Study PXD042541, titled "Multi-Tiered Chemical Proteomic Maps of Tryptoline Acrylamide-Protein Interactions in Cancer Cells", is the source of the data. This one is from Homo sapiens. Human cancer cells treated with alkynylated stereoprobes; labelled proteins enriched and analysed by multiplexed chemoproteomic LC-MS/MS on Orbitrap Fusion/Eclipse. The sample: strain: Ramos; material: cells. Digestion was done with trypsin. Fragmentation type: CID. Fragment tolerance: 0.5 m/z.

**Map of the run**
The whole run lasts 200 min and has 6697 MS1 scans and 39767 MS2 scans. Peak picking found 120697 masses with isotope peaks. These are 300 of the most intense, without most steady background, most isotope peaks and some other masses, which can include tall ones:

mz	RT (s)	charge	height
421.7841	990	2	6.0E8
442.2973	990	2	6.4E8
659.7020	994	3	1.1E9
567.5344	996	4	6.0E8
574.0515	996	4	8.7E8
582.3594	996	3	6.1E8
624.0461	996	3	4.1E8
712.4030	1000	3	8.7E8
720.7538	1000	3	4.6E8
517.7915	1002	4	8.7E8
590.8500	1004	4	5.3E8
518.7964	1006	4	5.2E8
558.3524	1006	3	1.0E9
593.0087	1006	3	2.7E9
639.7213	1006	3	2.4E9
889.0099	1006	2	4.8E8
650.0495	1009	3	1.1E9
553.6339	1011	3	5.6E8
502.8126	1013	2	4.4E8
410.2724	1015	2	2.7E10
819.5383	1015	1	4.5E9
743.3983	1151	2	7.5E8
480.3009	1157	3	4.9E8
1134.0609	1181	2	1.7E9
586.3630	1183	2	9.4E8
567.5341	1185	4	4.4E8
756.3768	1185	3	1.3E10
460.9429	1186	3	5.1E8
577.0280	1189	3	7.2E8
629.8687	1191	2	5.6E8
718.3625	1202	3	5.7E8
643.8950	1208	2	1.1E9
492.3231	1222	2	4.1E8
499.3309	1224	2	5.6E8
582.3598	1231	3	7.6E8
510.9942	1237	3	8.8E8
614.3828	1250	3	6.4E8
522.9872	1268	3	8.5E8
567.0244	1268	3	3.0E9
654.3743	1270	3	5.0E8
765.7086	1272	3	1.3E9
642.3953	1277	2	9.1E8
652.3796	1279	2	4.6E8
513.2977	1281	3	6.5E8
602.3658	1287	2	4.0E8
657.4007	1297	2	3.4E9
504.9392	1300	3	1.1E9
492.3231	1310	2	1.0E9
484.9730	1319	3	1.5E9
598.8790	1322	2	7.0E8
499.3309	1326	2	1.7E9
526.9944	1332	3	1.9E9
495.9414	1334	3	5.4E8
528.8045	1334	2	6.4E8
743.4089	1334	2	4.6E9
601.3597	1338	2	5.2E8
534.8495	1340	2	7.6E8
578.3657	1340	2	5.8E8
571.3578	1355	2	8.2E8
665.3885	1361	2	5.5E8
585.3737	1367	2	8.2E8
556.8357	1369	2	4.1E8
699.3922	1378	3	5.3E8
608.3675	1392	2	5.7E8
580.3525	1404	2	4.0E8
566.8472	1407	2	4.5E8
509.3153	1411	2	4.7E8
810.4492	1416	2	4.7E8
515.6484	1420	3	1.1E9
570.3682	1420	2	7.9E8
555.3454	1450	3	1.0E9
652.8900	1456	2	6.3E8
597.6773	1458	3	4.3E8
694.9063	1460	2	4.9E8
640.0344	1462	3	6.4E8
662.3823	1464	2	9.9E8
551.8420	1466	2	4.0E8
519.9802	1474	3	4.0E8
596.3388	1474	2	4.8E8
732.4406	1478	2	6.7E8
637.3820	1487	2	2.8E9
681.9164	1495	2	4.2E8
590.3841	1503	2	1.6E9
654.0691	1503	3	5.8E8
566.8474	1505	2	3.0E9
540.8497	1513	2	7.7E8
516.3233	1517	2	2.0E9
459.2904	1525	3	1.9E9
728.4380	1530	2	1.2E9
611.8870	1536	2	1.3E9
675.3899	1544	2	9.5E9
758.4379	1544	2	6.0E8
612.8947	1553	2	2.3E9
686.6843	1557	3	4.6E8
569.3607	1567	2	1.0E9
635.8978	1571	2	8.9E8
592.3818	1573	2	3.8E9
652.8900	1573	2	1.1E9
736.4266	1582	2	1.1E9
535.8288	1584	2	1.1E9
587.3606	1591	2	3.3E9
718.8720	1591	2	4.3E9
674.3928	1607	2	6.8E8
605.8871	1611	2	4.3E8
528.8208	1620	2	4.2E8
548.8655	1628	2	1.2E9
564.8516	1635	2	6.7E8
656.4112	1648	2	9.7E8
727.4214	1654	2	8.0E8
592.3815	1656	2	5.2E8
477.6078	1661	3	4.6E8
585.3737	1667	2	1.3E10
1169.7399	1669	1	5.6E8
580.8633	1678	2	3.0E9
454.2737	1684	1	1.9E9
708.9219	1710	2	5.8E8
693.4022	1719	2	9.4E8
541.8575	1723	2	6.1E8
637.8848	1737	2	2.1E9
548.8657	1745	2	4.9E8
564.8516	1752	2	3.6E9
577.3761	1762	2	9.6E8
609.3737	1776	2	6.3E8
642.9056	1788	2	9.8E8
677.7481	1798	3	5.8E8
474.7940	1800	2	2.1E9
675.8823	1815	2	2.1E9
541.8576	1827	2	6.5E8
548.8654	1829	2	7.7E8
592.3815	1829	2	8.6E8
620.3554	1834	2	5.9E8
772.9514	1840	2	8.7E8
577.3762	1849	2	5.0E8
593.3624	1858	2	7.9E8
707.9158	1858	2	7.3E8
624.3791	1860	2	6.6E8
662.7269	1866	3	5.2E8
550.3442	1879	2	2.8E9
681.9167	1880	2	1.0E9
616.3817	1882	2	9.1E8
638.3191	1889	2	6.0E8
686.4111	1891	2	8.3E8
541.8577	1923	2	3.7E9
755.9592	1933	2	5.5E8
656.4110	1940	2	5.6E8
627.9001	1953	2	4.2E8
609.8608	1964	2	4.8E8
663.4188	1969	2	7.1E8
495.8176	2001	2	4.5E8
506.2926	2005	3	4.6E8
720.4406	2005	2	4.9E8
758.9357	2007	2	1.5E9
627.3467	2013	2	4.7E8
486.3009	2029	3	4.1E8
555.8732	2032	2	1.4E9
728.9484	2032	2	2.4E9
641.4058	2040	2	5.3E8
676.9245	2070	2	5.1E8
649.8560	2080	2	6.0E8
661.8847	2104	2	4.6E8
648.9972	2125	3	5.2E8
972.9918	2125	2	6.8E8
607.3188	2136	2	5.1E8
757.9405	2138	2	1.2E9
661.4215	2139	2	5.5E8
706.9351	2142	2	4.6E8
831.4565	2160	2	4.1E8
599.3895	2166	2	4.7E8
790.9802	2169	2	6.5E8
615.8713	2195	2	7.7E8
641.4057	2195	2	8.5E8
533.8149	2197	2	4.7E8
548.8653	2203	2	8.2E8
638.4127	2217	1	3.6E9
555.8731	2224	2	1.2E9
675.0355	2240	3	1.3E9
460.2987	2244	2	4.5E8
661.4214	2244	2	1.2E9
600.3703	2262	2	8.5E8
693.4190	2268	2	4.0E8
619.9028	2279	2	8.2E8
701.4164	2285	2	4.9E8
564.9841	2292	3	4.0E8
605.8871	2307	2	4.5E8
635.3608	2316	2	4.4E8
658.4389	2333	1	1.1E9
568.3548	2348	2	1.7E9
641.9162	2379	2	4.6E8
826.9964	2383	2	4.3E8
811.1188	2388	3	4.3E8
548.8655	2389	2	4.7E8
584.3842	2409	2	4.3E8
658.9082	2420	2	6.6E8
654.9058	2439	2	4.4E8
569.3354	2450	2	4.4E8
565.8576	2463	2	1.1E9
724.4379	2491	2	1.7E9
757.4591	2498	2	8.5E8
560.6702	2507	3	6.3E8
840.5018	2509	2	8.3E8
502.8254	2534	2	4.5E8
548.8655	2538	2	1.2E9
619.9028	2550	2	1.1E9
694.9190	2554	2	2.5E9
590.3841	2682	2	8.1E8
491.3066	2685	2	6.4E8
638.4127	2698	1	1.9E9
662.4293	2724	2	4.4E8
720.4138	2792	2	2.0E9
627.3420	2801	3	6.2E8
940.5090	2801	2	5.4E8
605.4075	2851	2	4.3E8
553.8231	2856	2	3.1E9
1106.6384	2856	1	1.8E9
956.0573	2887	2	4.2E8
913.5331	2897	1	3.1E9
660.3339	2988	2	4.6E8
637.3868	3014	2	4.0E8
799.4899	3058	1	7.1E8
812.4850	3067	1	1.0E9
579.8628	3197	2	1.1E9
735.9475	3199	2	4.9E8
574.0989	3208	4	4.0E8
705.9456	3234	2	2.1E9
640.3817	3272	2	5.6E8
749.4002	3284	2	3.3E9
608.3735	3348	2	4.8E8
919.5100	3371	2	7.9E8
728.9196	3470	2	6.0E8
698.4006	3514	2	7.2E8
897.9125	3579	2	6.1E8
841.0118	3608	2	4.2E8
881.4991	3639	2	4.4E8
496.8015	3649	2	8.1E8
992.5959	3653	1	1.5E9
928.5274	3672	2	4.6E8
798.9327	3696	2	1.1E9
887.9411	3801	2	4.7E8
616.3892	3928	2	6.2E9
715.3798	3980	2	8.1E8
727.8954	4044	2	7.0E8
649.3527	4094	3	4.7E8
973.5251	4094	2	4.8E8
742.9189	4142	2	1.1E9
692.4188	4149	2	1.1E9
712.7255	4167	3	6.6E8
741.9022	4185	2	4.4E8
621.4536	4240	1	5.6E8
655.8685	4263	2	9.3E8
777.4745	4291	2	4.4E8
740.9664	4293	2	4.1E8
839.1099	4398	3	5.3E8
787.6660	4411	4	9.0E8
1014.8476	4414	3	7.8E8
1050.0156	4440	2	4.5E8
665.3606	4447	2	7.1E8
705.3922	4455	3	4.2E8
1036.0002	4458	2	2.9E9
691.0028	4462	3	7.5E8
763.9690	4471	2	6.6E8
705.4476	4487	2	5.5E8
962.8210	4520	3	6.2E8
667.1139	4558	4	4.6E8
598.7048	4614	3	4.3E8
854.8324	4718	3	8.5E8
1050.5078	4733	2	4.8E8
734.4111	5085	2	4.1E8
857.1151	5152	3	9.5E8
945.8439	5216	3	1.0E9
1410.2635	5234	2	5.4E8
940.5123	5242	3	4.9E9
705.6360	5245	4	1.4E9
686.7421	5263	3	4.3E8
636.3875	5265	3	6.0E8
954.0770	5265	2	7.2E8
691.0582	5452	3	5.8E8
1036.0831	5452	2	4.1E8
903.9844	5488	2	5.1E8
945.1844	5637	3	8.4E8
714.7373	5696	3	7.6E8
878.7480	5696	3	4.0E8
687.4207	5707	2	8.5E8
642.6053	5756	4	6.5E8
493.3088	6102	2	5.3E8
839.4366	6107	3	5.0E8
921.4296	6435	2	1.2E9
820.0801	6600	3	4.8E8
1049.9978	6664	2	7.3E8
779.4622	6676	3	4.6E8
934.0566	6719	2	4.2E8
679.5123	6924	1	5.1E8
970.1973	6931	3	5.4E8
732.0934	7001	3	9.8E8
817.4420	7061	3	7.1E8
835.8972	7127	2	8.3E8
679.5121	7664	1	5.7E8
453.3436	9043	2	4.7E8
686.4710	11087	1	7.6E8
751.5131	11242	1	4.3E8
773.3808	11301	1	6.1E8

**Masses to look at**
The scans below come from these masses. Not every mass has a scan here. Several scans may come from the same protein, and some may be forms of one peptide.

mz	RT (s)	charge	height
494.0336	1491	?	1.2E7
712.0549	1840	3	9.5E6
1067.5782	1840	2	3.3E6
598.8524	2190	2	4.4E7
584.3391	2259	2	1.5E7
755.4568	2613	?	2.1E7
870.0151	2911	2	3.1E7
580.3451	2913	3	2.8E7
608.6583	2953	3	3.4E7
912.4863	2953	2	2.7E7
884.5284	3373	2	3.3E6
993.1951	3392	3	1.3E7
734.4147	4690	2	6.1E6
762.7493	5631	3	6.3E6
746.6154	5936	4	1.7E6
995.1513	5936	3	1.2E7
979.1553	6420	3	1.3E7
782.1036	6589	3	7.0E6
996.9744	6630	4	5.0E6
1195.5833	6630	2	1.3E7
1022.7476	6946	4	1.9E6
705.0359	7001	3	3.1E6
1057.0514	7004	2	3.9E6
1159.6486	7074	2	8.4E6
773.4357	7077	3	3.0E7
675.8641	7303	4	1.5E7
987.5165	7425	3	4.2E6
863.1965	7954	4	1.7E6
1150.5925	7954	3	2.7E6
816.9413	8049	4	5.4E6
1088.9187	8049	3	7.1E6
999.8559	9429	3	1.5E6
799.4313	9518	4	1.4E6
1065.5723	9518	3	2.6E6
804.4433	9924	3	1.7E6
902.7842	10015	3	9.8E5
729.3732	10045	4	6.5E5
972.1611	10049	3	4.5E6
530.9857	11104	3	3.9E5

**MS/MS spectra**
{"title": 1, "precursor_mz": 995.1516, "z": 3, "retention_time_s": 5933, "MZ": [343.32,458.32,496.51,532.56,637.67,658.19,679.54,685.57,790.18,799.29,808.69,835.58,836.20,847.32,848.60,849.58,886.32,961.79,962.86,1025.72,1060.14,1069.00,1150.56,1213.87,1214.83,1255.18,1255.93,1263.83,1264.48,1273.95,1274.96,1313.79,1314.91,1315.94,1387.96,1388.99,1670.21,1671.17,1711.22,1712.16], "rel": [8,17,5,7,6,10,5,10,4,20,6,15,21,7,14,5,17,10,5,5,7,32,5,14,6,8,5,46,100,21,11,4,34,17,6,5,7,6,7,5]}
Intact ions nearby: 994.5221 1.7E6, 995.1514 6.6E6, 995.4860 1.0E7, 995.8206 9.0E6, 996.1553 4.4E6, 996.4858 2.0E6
Putative peptide: [TMTpro]-GAVFEGC[Carbamidomethyl]GMTPNANPSQIYNIDPAR - confident
Peak assignments:
ion	m/z
b21++	1263.83
b10	1314.91
b18++	1069.00
y11	1273.95
b13++	799.29
y4	458.32
b10 iso1	1315.94
y16++	886.32
y15++	835.58
b9	1213.87
y7	848.60
y11 iso1	1274.96
b10++	658.19
y6	685.57
y8	961.79
y3	343.32
b14	1711.22
y15	1670.21
b3	532.56
b14-H2O++	847.32
y11++	637.67
b9 iso1	1214.83
b5	808.69
y12	1387.96
y15 iso1	1671.17
y12 iso1	1388.99
y7 iso1	849.58
y11-H2O	1255.93
b4	679.54
b14 iso1	1712.16
y8 iso1	962.86
b7	1025.72
b13-H2O++	790.18

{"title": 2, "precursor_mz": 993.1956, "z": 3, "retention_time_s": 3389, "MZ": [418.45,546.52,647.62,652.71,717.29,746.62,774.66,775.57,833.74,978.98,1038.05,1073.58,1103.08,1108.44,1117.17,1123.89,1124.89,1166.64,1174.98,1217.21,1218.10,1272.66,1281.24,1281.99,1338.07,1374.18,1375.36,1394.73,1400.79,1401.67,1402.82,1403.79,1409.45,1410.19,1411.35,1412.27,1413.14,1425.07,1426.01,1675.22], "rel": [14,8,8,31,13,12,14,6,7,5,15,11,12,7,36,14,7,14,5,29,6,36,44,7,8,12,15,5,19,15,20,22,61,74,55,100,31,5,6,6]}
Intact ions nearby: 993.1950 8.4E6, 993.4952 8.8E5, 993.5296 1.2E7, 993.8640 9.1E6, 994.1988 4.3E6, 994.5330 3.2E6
Putative peptide: [TMTpro]-LQTVSAGNVQNEEYPIRPSTLNSR - fairly confident
Peak assignments:
ion	m/z
y11++	652.71
b1	418.45
y10-NH3	1123.89
y7	774.66
y12++	717.29
b17++	1103.08
b4	746.62
b3	647.62
b2	546.52
b5	833.74
y10-NH3 iso1	1124.89
y7 iso1	775.57
b13	1675.22
b9	1174.98

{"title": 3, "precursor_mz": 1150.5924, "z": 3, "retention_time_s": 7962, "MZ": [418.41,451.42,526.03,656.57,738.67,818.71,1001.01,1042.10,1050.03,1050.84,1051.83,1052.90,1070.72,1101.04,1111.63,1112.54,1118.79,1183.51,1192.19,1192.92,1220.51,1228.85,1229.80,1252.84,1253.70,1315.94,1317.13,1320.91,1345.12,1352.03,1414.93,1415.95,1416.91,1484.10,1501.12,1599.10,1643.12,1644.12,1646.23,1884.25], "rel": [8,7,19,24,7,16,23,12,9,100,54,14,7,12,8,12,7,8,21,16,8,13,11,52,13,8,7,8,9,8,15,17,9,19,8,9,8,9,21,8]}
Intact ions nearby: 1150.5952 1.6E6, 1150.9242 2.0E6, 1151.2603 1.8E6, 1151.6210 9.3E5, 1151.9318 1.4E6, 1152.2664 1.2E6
Putative peptide: [TMTpro]-ISSEDMNFSVDINNEVTSLPGSASSLK[TMTpro] - fairly confident
Peak assignments:
ion	m/z
y8	1050.84
y8 iso1	1051.83
y8++	526.03
b10 iso1	1415.95
b5-H2O	818.71
b10	1414.93
b8	1228.85
b8 iso1	1229.80
b16++	1050.03
b12 iso1	1644.12
b1	418.41
y11	1352.03
y19++	1111.63
b12	1643.12
b9	1315.94
b9 iso1	1317.13
y4	738.67
y1	451.42

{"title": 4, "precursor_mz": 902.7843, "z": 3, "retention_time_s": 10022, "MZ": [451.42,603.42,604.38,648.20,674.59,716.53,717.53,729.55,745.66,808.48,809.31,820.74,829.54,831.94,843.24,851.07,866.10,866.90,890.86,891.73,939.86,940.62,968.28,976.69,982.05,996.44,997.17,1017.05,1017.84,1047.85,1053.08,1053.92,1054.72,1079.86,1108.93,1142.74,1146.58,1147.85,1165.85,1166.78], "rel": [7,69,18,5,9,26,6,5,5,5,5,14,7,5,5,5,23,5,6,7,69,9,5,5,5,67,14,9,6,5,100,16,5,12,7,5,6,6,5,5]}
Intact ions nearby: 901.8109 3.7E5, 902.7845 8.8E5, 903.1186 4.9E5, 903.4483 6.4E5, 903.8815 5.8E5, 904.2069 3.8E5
Putative peptide: [TMTpro]-LATMEDTVEYC[Carbamidomethyl]LFLIPDESR - fairly confident
Peak assignments:
ion	m/z
b13++	939.86
y5	603.42
b14++	996.44
y6	716.53
b12++	866.10
y5 iso1	604.38
y13++	820.74
y7	829.54
y6 iso1	717.53
y8	976.69
b8	1165.85
b8 iso1	1166.78
b10++	729.55

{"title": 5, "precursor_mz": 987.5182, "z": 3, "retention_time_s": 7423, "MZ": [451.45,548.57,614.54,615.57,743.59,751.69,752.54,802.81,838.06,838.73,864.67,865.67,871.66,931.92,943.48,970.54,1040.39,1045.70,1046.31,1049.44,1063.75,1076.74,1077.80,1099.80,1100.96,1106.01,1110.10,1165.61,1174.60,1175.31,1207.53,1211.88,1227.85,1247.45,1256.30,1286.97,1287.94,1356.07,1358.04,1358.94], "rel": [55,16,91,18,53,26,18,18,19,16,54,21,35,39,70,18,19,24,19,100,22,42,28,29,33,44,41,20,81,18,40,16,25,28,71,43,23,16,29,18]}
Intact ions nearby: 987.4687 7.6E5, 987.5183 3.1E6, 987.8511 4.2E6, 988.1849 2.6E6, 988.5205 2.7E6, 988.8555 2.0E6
Putative peptide: IHVQGTDLPDPIATFQQLDQEYK[TMTpro] - confident
Peak assignments:
ion	m/z
y15++	1049.44
y2	614.54
y13++	943.48
y1	451.45
b8	864.67
y3	743.59
y16++	1106.01
b12	1286.97
b10	1076.74
b17++	931.92
y4	871.66
b20-H2O++	1100.96
y6	1099.80
b13	1358.04
b10 iso1	1077.80
b7	751.69
y7	1227.85
b19++	1045.70
b12 iso1	1287.94
b8 iso1	865.67
y11++	838.06
y15-H2O++	1040.39
y10++	802.81
y2 iso1	615.57
b13 iso1	1358.94
y21++	1356.07

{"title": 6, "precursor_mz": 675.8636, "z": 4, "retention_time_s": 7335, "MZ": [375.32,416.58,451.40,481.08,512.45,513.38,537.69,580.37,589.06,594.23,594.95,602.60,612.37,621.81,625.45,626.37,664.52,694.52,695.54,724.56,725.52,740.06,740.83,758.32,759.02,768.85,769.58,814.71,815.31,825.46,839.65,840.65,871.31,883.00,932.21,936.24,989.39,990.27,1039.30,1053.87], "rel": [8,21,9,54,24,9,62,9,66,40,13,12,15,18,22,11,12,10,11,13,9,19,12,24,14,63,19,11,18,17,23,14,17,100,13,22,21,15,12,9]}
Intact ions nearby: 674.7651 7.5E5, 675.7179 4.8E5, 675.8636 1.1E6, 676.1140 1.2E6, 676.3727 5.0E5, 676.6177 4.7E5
Putative peptide: [TMTpro]-ELFHELIYEGINVDVIHAER - confident
Peak assignments:
ion	m/z
b10++	768.85
b6++	537.69
b5++	481.08
b7++	594.23
y13++	758.32
y4	512.45
y7	839.65
y5	625.45
b14++	989.39
b4++	416.58
b9++	740.06
y15++	871.31
y7 iso1	840.65
y6	724.56
y5 iso1	626.37
y14++	814.71
b3	694.52
y4 iso1	513.38
y3	375.32

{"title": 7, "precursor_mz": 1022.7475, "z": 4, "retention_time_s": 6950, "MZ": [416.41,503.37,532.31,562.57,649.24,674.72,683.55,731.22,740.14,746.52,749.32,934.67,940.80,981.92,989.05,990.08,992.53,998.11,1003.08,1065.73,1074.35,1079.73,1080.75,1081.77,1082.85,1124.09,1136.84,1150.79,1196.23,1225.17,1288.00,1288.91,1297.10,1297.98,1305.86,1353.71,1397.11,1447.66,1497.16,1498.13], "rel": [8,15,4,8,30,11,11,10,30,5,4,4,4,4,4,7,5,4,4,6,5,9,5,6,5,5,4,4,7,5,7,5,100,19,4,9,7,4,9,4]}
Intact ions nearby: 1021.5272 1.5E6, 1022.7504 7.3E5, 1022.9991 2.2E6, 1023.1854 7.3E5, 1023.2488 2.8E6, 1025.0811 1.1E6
Putative peptide: [TMTpro]-SAVSPSTFNTSIPTNAVSVVSSVDSAQASDMGGESPGSR - fairly confident
Peak assignments:
ion	m/z
b10++	649.24
y5	503.37
y11	1079.73
y4	416.41
b3	562.57
b8	1081.77
y11 iso1	1080.75
y10	992.53
b19-H2O++	1074.35
y30++	1447.66
b7	934.67
y12	1150.79
y21-H2O++	1003.08

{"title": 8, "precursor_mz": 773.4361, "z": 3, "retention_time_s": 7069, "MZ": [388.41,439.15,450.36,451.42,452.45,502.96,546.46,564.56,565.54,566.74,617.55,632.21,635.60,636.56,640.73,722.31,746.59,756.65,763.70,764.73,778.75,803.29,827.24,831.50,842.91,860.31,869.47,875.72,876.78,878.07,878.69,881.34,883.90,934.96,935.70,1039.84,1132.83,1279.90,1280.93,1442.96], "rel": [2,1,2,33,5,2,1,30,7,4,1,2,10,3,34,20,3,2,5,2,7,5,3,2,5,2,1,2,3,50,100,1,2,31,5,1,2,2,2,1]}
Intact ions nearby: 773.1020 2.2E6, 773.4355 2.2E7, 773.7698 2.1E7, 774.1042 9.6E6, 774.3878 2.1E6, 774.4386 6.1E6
Putative peptide: [TMTpro]-EAQLEEQFYLQALK[TMTpro] - confident
Peak assignments:
ion	m/z
b12++	878.07
b8++	640.73
y1	451.42
b13++	934.96
y2	564.56
b9++ or y9++	722.31
y3	635.60
y2 iso1	565.54
y1 iso1	452.45
y4	763.70
y5	876.78
y3 iso1	636.56
b4	746.59
b8	1279.90
b6++	502.96
b8 iso1	1280.93
y4 iso1	764.73

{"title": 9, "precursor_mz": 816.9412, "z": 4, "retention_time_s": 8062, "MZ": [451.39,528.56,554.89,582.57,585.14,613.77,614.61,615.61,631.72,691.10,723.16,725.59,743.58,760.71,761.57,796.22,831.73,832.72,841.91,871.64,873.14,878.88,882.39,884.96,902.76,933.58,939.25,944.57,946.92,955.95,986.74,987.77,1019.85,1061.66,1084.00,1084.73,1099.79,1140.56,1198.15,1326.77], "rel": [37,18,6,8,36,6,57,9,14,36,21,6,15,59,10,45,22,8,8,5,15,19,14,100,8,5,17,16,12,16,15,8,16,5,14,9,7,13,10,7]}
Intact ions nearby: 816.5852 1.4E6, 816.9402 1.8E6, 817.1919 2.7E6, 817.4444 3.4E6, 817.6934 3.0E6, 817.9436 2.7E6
Against scan 5, this peptide measures about 304.20 Da heavier. The peaks in common include scan 5's y1, y2, y3, y4 and y6. Shifted by that mass, divided by the ion's charge: scan 5's b17++ to 1084.00.
Putative peptide: [TMTpro]-IHVQGTDLPDPIATFQQLDQEYK[TMTpro] - confident
Peak assignments:
ion	m/z
y2	614.61
b12++	796.22
y1	451.39
b10++	691.10
b8++	585.14
b13++	831.73
b7++	528.56
b15++	955.95
b16++	1019.85
b14-H2O++	873.14
y5	986.74
y3	743.58
b14++	882.39
b17++	1084.00
b18++	1140.56
b15-H2O++	946.92
y2 iso1	615.61
y5 iso1	987.77
y6	1099.79
y3-H2O	725.59
y4	871.64

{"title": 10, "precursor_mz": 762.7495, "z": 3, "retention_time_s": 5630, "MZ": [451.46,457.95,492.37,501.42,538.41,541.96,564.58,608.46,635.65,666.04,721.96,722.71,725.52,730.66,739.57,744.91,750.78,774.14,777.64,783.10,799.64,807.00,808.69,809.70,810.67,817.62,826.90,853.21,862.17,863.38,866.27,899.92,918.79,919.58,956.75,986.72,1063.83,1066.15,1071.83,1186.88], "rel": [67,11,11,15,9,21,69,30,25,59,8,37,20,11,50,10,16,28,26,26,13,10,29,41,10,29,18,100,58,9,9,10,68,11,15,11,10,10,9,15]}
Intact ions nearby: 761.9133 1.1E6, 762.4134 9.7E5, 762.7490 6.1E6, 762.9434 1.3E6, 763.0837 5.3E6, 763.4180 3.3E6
Putative peptide: [TMTpro]-EMIVHSVDDFSSALK[TMTpro] - confident
Peak assignments:
ion	m/z
y2	564.58
b14++	918.79
y1	451.46
b9++	666.04
b10++	739.57
y5	809.70
y4	722.71
b8++	608.46
b12-H2O++	817.62
b11-H2O++	774.14
b4	777.64
b11++	783.10
y3	635.65
b7-H2O++	541.96
b6++	501.42
y6	956.75
y8	1186.88
b5++	457.95
b10-H2O++	730.66
y5 iso1	810.67
y7	1071.83

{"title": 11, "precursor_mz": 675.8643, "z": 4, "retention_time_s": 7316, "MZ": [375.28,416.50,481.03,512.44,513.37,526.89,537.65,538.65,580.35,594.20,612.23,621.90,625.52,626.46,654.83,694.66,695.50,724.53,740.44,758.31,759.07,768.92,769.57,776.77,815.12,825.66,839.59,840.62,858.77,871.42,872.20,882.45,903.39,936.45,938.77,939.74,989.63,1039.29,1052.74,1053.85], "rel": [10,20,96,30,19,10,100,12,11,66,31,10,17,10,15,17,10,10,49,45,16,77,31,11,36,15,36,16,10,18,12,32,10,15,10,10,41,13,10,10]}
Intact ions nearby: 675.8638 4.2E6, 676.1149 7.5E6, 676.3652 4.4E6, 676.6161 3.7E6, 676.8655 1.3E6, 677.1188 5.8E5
The same precursor as scan 6 and at about the same time. Shared peaks include scan 6's b7++, y3, y4, y5, y6, y7, y13++ and y15++.
Putative peptide: [TMTpro]-ELFHELIYEGINVDVIHAER - confident
Peak assignments:
ion	m/z
b6++	537.65
b5++	481.03
b7++	594.20
y13++	758.31
y7	839.59
b12++	882.45
y11++	612.23
y4	512.44
b4++	416.50
y15++	871.42
b3	694.66
y5	625.52
y7 iso1	840.62
y6	724.53
b3 iso1	695.50
y9	1052.74
y9++	526.89
y8	938.77
y3	375.28

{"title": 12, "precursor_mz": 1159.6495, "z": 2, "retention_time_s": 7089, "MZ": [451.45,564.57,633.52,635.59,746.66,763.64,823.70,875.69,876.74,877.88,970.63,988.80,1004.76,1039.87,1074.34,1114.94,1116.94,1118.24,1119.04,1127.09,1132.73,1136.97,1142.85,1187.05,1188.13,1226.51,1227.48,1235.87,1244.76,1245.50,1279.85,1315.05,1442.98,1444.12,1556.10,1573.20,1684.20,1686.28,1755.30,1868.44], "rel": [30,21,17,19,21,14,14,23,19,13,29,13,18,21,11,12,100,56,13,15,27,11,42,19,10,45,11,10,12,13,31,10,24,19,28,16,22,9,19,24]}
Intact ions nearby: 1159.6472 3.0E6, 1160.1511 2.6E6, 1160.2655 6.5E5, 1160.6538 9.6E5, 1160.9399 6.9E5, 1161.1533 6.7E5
Same neutral mass as scan 8, in a different charge state and at about the same time. Shared peaks include that scan's b4, b8, y1, y2, y3 and y4.
Putative peptide: [TMTpro]-EAQLEEQFYLQALK[TMTpro] - confident
Peak assignments:
ion	m/z
b8	1279.85
y1	451.45
b10	1556.10
b7	1132.73
b9	1442.98
b5	875.69
b11	1684.20
b4	746.66
y6	1039.87
y2	564.57
y7	1187.05
y3	635.59
b12	1755.30
b6	1004.76
b3	633.52
y10	1573.20
y4	763.64
b7-H2O	1114.94
y7 iso1	1188.13
y8	1315.05
y11	1686.28

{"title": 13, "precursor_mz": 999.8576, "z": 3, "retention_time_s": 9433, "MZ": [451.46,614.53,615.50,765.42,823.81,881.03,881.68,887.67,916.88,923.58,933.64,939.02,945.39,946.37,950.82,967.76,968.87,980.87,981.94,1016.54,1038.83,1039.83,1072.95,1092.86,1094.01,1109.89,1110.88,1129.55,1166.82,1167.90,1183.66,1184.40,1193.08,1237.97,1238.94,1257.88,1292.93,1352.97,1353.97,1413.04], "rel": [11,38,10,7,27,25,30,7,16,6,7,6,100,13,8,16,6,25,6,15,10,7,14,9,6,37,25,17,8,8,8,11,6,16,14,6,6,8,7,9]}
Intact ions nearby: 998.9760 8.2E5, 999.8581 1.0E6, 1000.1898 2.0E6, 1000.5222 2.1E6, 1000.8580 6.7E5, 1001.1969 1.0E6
Putative peptide: NNSVVQVLLAAGADPNLGDDFSSVYK[TMTpro] - fairly confident
Peak assignments:
ion	m/z
y15++	945.39
y2	614.53
b11	1109.89
y12++	823.81
y13++	881.03
y16++	980.87
b11 iso1	1110.88
y19++	1129.55
y14++	916.88
b13	1237.97
b9	967.76
y18++	1072.95
b13 iso1	1238.94
y1	451.46
b10	1038.83
y2 iso1	615.50
b11-NH3	1092.86
b9-NH3	950.82
b14	1352.97
b12	1166.82
y5	887.67
b10 iso1	1039.83
b14 iso1	1353.97
b11-NH3 iso1	1094.01
b9 iso1	968.87
b24++	1193.08

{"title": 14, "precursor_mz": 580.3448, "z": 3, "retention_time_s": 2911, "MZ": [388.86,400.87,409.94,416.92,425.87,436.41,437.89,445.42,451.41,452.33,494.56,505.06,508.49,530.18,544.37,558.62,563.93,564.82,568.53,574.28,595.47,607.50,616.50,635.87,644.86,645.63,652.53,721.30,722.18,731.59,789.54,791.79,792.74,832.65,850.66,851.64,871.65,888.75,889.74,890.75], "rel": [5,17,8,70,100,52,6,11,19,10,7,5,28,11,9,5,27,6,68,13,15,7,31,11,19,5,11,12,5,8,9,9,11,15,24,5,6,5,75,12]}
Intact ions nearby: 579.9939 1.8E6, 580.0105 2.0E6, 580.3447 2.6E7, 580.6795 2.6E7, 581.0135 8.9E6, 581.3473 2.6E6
Putative peptide: [TMTpro]-ELLASAPTGSGK[TMTpro] - confident
Peak assignments:
ion	m/z
y6++	425.87
b6	889.74
y6-H2O++	416.92
b6-H2O++	436.41
b10++	616.50
y2	508.49
b9-H2O++	563.93
y6	850.66
y1	451.41
y6-H2O	832.65
y3	595.47
b6 iso1	890.75
y4	652.53
b6++	445.42
b8++	544.37
b4	731.59
b10-H2O++	607.50
b6-H2O	871.65
y8++	505.06
y6 iso1	851.64

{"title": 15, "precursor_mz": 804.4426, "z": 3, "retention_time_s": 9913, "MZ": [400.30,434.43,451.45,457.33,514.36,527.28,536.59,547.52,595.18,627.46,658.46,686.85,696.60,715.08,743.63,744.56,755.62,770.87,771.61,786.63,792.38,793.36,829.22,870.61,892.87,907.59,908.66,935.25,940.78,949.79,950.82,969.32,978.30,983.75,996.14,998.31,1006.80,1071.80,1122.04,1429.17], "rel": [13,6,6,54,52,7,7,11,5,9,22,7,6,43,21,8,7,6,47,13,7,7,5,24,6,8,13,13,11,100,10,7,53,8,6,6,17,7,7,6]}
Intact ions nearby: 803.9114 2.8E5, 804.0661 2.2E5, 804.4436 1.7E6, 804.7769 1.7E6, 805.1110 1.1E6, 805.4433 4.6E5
Putative peptide: [TMTpro]-ELPVNTLDELIDQLGGPQR - confident
Peak assignments:
ion	m/z
b14++	949.79
y4	457.33
b15++	978.30
y5	514.36
b11++	771.61
b10++	715.08
y8	870.61
b9++	658.46
b4	743.63
b16++	1006.80
y3	400.30
b6-H2O or b14-H2O++	940.78
b2	547.52
y6	627.46
b4 iso1	744.56
y9	983.75
y7	755.62
b15-H2O++	969.32
b7	1071.80
b1	434.43
b10	1429.17
b12++	829.22

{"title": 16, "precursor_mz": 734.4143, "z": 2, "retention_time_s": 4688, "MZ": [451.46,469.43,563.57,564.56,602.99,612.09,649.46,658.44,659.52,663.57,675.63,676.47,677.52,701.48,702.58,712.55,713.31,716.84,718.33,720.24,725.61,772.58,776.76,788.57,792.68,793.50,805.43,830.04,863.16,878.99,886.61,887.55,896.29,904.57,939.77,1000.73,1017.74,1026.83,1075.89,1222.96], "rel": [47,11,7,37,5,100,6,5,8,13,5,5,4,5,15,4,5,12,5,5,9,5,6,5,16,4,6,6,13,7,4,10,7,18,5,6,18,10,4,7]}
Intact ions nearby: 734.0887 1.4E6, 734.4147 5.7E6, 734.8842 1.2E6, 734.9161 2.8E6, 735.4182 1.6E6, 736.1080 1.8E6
Putative peptide: NMPVSFEVIK[TMTpro] - confident
Peak assignments:
ion	m/z
y8++	612.09
y1	451.46
y2	564.56
b9	1017.74
b8	904.57
y4	792.68
y3	663.57
b8-NH3	887.55
y6	1026.83
p-H2O++	725.61
b6-NH3	659.52
y7++	563.57
y8	1222.96
b7	805.43
b9-NH3	1000.73
y5	939.77
b7-NH3	788.57
b6-H2O	658.44
b6	676.47
b8-H2O	886.61
y4 iso1	793.50

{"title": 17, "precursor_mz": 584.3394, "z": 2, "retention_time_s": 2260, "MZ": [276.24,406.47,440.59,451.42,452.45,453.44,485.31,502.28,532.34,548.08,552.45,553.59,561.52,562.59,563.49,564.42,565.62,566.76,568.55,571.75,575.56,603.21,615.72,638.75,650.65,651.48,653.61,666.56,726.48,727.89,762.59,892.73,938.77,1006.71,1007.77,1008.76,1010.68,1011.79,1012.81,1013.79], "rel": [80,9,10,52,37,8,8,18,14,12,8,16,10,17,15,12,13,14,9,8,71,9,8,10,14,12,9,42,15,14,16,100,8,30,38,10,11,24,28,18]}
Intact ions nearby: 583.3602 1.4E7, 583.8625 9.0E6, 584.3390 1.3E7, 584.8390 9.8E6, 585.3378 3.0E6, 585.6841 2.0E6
Putative peptide: [TMTpro]-TFLPETR - fairly confident
Peak assignments:
ion	m/z
b5	892.73
y2	276.24
p-H2O++	575.56
b3	666.56
y4	502.28
y6	762.59
b2	553.59
a3	638.75
b1	406.47
y5	615.72
y4-NH3	485.31

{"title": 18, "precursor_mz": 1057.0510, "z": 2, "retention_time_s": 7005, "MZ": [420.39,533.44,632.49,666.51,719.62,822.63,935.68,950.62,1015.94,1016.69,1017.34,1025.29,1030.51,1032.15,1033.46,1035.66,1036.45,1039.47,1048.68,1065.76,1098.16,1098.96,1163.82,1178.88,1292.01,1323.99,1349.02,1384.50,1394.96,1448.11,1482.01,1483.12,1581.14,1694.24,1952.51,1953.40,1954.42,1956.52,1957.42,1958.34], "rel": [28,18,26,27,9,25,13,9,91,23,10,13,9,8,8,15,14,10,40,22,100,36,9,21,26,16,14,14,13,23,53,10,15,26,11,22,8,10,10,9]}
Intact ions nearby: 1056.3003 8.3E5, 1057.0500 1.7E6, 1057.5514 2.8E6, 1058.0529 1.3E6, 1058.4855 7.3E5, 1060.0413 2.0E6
Putative peptide: [TMTpro]-DLVSAC[Carbamidomethyl]DLLGVGAEYAR - confident
Peak assignments:
ion	m/z
y14	1482.01
b1	420.39
y6	666.51
b9	1292.01
b3	632.49
y16	1694.24
y8	822.63
b11	1448.11
b7	1065.76
b8	1178.88
b2	533.44
y12	1323.99
y15	1581.14
b10	1349.02
y9	935.68
y13	1394.96
y14 iso1	1483.12
y11	1163.82
b4	719.62
b6	950.62

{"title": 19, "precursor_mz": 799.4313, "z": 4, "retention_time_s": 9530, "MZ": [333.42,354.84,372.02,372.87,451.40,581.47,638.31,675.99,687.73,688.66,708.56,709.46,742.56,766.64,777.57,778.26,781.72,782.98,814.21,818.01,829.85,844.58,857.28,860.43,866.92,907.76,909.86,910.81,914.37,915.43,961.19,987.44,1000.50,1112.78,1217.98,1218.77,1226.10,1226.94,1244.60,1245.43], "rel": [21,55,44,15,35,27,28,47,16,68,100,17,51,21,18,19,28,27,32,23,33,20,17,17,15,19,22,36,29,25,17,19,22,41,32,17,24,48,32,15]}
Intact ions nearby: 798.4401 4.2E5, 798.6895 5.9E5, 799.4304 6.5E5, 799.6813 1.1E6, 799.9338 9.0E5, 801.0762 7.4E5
Putative peptide: [TMTpro]-EVPEC[Carbamidomethyl]LEITPTASLPGDFLIPC[Carbamidomethyl]K[TMTpro] - fairly confident
Peak assignments:
ion	m/z
y3	708.56
y3++	354.84
y9++	675.99
y14++	910.81
y1	451.40
b12-H2O++	814.21
b20++	1244.60
b7++	581.47
b16++	1000.50
y3 iso1	709.46
y15++	961.19
b13++	866.92

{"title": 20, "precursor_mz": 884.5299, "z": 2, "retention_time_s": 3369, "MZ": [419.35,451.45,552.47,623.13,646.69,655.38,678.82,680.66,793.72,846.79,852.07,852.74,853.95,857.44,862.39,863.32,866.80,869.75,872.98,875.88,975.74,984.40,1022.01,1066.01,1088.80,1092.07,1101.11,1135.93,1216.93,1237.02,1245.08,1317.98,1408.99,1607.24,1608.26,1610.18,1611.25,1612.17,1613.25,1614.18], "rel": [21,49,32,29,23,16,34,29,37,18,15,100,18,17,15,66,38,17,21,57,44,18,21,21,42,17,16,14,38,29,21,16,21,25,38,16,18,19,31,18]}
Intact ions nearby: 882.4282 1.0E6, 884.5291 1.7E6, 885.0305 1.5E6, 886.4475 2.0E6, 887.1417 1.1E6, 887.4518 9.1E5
Putative peptide: [TMTpro]-NITNEVLQTK[TMTpro] - confident
Peak assignments:
ion	m/z
p-H2O++	875.88
y1	451.45
b6	975.74
b7	1088.80
b8	1216.93
y4	793.72
y2	552.47
y3	680.66
y8	1237.02
b1	419.35
y6	1022.01
b9	1317.98
y7	1135.93

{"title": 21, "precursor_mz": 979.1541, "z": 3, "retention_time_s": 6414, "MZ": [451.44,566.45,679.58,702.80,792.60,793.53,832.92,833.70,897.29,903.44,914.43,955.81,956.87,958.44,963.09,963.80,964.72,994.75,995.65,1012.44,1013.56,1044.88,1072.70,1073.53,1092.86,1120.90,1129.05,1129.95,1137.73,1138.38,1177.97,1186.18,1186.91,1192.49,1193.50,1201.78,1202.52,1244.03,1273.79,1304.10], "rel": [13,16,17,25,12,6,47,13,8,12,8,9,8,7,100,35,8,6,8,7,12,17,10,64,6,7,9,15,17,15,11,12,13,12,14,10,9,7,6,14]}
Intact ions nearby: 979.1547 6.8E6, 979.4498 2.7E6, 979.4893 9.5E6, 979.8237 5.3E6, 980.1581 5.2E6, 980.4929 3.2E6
Putative peptide: NDTGFQEGYPYPYPHTLYLLDK[TMTpro] - fairly confident
Peak assignments:
ion	m/z
y11++	832.92
y9++	702.80
y3	679.58
y2	566.45
y1	451.44
y4	792.60
b18++ or y15++	1072.70
y5	955.81
b19++	1129.05
y12++	914.43
b9	1012.44
y4 iso1	793.53

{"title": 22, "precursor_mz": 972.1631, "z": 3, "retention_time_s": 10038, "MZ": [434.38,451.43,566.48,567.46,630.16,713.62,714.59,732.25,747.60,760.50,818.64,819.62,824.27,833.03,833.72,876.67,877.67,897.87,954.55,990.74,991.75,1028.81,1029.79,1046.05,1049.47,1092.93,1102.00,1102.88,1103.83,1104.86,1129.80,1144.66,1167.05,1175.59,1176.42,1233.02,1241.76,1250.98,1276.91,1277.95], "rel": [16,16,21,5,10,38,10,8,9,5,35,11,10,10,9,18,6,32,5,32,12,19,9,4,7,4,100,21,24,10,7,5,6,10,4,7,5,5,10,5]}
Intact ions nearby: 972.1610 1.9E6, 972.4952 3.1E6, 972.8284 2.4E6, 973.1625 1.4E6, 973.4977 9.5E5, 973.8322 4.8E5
Putative peptide: [TMTpro]-EPSEAPITFDADSFLNYFDK[TMTpro] - confident
Peak assignments:
ion	m/z
b17++	1102.00
y3	713.62
b5	818.64
y5	990.74
b14-H2O++	897.87
y6	1103.83
y2	566.48
b7	1028.81
y4	876.67
y1	451.43
b1	434.38
y5 iso1	991.75
b5 iso1	819.62
y6 iso1	1104.86
b13-H2O++	824.27
y3 iso1	714.59
b9	1276.91
b13++	833.03
b7 iso1	1029.79
b4	747.60
b11++	732.25
y15++	1049.47
b8	1129.80
y4 iso1	877.67
b9 iso1	1277.95
y2 iso1	567.46
y7	1250.98
b17-H2O++	1092.93

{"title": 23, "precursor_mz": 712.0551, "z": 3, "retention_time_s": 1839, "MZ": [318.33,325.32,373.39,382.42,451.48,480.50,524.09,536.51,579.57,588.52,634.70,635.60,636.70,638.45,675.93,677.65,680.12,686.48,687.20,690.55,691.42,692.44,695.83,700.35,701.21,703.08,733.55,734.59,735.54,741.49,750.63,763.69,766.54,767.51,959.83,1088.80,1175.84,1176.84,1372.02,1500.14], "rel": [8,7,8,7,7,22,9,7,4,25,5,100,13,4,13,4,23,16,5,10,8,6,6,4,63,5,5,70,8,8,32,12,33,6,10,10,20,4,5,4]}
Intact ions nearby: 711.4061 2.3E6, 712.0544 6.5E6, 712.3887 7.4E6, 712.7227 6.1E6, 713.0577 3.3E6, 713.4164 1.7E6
Putative peptide: [TMTpro]-GSSPTPPC[Carbamidomethyl]SPVQPSK[TMTpro] - confident
Peak assignments:
ion	m/z
y3	635.60
b5	734.59
y10++	701.21
b12++	750.63
b9++	588.52
y6++	480.50
b9	1175.84
b11++	686.48
y3 iso1	636.70
y4	763.69
b8	1088.80
y6	959.83
y7++	524.09
b5 iso1	735.54
y3++	318.33
b12-H2O++	741.49
y1	451.48
y4++	382.42
b3	536.51
b11	1372.02
b9 iso1	1176.84
b11-H2O++	677.65
b12	1500.14
b9-H2O++	579.57

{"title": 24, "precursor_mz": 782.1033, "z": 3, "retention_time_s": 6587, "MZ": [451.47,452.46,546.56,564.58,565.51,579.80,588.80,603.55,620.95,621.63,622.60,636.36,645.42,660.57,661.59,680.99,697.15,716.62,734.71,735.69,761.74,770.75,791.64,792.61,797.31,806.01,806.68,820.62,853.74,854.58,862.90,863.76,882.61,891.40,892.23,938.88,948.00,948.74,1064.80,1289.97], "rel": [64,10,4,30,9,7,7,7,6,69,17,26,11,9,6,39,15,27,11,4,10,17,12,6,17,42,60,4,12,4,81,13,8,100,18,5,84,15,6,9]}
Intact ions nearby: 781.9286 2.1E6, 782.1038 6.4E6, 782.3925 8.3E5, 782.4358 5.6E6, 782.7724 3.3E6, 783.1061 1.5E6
Putative peptide: [TMTpro]-ELLMN[Deamidated]GTSSTAEAIGLK[TMTpro] - leaning
Peak assignments:
ion	m/z
b15++	891.40
b14++	862.90
y3	621.63
y1	451.47
b13++	806.01
y2	564.58
y4-H2O	716.62
b13-H2O++	797.31
y3 iso1	622.60
b12++	770.75
b11-H2O++	697.15
b4	791.64
b14-H2O++	853.74
y4	734.71
y1 iso1	452.46
b12-H2O++	761.74
y2 iso1	565.51
b3	660.57
y3-H2O	603.55
b7	1064.80
b4 iso1	792.61
b16-H2O++	938.88
y4 iso1	735.69
y2-H2O	546.56

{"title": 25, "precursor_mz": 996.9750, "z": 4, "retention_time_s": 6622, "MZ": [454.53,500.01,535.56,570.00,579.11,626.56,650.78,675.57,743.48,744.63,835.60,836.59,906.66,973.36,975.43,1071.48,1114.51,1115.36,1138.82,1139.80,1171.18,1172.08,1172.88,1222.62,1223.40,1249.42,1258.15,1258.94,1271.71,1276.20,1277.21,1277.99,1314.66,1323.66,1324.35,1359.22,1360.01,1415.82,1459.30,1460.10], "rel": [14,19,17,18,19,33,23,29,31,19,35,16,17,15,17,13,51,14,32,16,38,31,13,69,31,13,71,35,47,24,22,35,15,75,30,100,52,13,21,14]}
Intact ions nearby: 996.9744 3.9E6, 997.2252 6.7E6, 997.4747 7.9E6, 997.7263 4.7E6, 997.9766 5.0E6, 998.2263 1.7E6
Putative peptide: [TMTpro]-EAGIC[Carbamidomethyl]YASIAMATDYDC[Carbamidomethyl]WK[TMTpro]EHEEAVSVDR - tentative
Peak assignments:
ion	m/z
y15++	1114.51
b5	835.60
b4	675.57
b6++	500.01
b7++	535.56
b5 iso1	836.59

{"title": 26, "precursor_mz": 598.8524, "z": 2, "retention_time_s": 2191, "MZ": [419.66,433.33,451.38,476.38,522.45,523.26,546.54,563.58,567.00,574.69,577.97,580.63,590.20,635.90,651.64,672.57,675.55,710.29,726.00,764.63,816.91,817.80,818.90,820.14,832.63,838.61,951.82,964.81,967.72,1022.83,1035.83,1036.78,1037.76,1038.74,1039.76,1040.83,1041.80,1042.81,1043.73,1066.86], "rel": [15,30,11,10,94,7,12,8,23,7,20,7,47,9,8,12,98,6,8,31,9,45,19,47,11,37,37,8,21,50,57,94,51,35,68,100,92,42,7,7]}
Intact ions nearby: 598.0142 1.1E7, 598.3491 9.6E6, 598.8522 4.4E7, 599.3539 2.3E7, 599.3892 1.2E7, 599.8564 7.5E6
Putative peptide: [TMTpro]-QLEYLAR - confident
Peak assignments:
ion	m/z
b3	675.55
y4	522.45
b6	1022.83
p-H2O++	590.20
b4	838.61
b5	951.82
y6	764.63
b1	433.33
b2	546.54
y5	651.64
y4 iso1	523.26

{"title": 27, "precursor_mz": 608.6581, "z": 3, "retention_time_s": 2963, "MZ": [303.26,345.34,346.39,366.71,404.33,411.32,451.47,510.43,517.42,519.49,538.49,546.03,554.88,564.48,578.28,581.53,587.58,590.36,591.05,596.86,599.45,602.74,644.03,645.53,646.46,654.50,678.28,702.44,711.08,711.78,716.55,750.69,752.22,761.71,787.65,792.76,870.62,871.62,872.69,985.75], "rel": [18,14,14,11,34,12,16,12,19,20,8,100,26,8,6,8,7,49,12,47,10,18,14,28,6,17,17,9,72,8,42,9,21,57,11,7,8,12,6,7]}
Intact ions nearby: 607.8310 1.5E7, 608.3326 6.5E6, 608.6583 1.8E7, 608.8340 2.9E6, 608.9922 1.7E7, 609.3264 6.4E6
Putative peptide: [TMTpro]-SWTAADTAAQITQR - confident
Peak assignments:
ion	m/z
b8-H2O++	546.03
b11++	711.08
b12++	761.71
b9++	590.36
y6	716.55
y3	404.33
y5	645.53
b8++	554.88
b7++	519.49
y4	517.42
y2	303.26
p-H2O+++	602.74
b10++	654.50
b5++	411.32
b7-H2O++	510.43
y8-NH3	871.62
y7	787.65
y11-H2O++	564.48
b9-H2O++	581.53
y8-H2O	870.62
y5 iso1	646.46
y8-NH3 iso1	872.69

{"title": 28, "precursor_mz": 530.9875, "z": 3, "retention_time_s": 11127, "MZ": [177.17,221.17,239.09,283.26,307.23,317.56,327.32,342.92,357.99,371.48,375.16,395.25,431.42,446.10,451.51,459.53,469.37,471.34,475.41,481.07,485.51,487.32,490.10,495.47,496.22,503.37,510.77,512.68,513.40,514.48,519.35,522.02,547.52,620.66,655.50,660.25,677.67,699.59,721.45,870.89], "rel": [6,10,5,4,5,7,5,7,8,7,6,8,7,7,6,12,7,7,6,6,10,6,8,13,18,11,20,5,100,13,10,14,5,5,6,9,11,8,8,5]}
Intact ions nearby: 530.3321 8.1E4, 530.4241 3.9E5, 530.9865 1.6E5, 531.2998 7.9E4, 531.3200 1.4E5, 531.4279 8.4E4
Putative peptide: none found

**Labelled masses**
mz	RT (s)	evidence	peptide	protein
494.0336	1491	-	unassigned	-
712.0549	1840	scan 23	[TMTpro]-GSSPTPPC[Carbamidomethyl]SPVQPSK[TMTpro]	STAU2
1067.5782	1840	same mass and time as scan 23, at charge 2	[TMTpro]-GSSPTPPC[Carbamidomethyl]SPVQPSK[TMTpro]	STAU2
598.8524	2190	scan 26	[TMTpro]-QLEYLAR	STAU2
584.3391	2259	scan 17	[TMTpro]-TFLPETR	ECD
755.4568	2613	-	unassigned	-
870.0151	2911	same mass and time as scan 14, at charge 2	[TMTpro]-ELLASAPTGSGK[TMTpro]	DDX52
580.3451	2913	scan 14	[TMTpro]-ELLASAPTGSGK[TMTpro]	DDX52
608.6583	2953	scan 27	[TMTpro]-SWTAADTAAQITQR	HLA-C (or a close relative)
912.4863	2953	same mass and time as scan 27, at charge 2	[TMTpro]-SWTAADTAAQITQR	HLA-C (or a close relative)
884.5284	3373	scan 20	[TMTpro]-NITNEVLQTK[TMTpro]	STIL
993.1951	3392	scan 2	[TMTpro]-LQTVSAGNVQNEEYPIRPSTLNSR	STIL
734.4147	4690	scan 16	NMPVSFEVIK[TMTpro]	STAU2
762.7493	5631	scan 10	[TMTpro]-EMIVHSVDDFSSALK[TMTpro]	STIL
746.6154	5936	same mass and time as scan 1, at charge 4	[TMTpro]-GAVFEGC[Carbamidomethyl]GMTPNANPSQIYNIDPAR	SARS2
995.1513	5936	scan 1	[TMTpro]-GAVFEGC[Carbamidomethyl]GMTPNANPSQIYNIDPAR	SARS2
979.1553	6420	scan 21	NDTGFQEGYPYPYPHTLYLLDK[TMTpro]	MRPL37
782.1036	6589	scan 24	[TMTpro]-ELLMN[Deamidated]GTSSTAEAIGLK[TMTpro] (uncertain)	STAU2, if the peptide is right
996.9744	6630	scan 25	[TMTpro]-EAGIC[Carbamidomethyl]YASIAMATDYDC[Carbamidomethyl]WK[TMTpro]EHEEAVSVDR (uncertain)	MTAP, if the peptide is right
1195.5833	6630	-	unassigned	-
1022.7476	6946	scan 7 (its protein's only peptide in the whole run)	[TMTpro]-SAVSPSTFNTSIPTNAVSVVSSVDSAQASDMGGESPGSR	LRBA (rests on one peptide)
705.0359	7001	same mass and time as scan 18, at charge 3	[TMTpro]-DLVSAC[Carbamidomethyl]DLLGVGAEYAR	MAU2
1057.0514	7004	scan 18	[TMTpro]-DLVSAC[Carbamidomethyl]DLLGVGAEYAR	MAU2
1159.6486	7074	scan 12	[TMTpro]-EAQLEEQFYLQALK[TMTpro]	SARS2
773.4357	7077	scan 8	[TMTpro]-EAQLEEQFYLQALK[TMTpro]	SARS2
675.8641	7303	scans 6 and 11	[TMTpro]-ELFHELIYEGINVDVIHAER	DDX52
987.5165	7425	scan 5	IHVQGTDLPDPIATFQQLDQEYK[TMTpro]	DDX52
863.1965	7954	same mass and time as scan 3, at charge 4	[TMTpro]-ISSEDMNFSVDINNEVTSLPGSASSLK[TMTpro]	STIL
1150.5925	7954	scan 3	[TMTpro]-ISSEDMNFSVDINNEVTSLPGSASSLK[TMTpro]	STIL
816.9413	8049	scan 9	[TMTpro]-IHVQGTDLPDPIATFQQLDQEYK[TMTpro]	DDX52
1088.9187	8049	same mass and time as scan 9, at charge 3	[TMTpro]-IHVQGTDLPDPIATFQQLDQEYK[TMTpro]	DDX52
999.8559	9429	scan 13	NNSVVQVLLAAGADPNLGDDFSSVYK[TMTpro]	CLPB (or a close relative)
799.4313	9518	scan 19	[TMTpro]-EVPEC[Carbamidomethyl]LEITPTASLPGDFLIPC[Carbamidomethyl]K[TMTpro]	STIL
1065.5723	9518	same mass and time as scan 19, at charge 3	[TMTpro]-EVPEC[Carbamidomethyl]LEITPTASLPGDFLIPC[Carbamidomethyl]K[TMTpro]	STIL
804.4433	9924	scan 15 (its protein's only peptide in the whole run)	[TMTpro]-ELPVNTLDELIDQLGGPQR	SBNO2 (rests on one peptide)
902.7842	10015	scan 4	[TMTpro]-LATMEDTVEYC[Carbamidomethyl]LFLIPDESR	ECD
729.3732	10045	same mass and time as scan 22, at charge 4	[TMTpro]-EPSEAPITFDADSFLNYFDK[TMTpro]	ECD
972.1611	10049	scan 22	[TMTpro]-EPSEAPITFDADSFLNYFDK[TMTpro]	ECD
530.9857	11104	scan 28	unassigned	-

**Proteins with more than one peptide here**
- Scans 1, 8 and 12: 2 peptides of Serine--tRNA ligase, mitochondrial (SARS2, Q9NP81). These scans cover residues 156-169 and 266-290 of its 518 residues.
- Scans 2, 3, 10, 19 and 20: 5 peptides of SCL-interrupting locus protein (STIL, Q15468). These scans cover residues 105-127, 137-151, 538-561, 820-846 and 1197-1206 of its 1287 residues.
- Scans 4, 17 and 22: 3 peptides of Protein ecdysoneless homolog (ECD, O95905). These scans cover residues 7-26, 251-257 and 475-494 of its 644 residues.
- Scans 5, 6, 9, 11 and 14: 3 peptides of Probable ATP-dependent RNA helicase DDX52 (DDX52, Q9Y2R4). These scans cover residues 149-171, 204-215 and 427-446 of its 599 residues.
- Scans 16, 23 and 26: 3 peptides of Double-stranded RNA-binding protein Staufen homolog 2 (STAU2, Q9NUL3). These scans cover residues 220-229 and 484-505 of its 570 residues. Scan 24 may belong here too.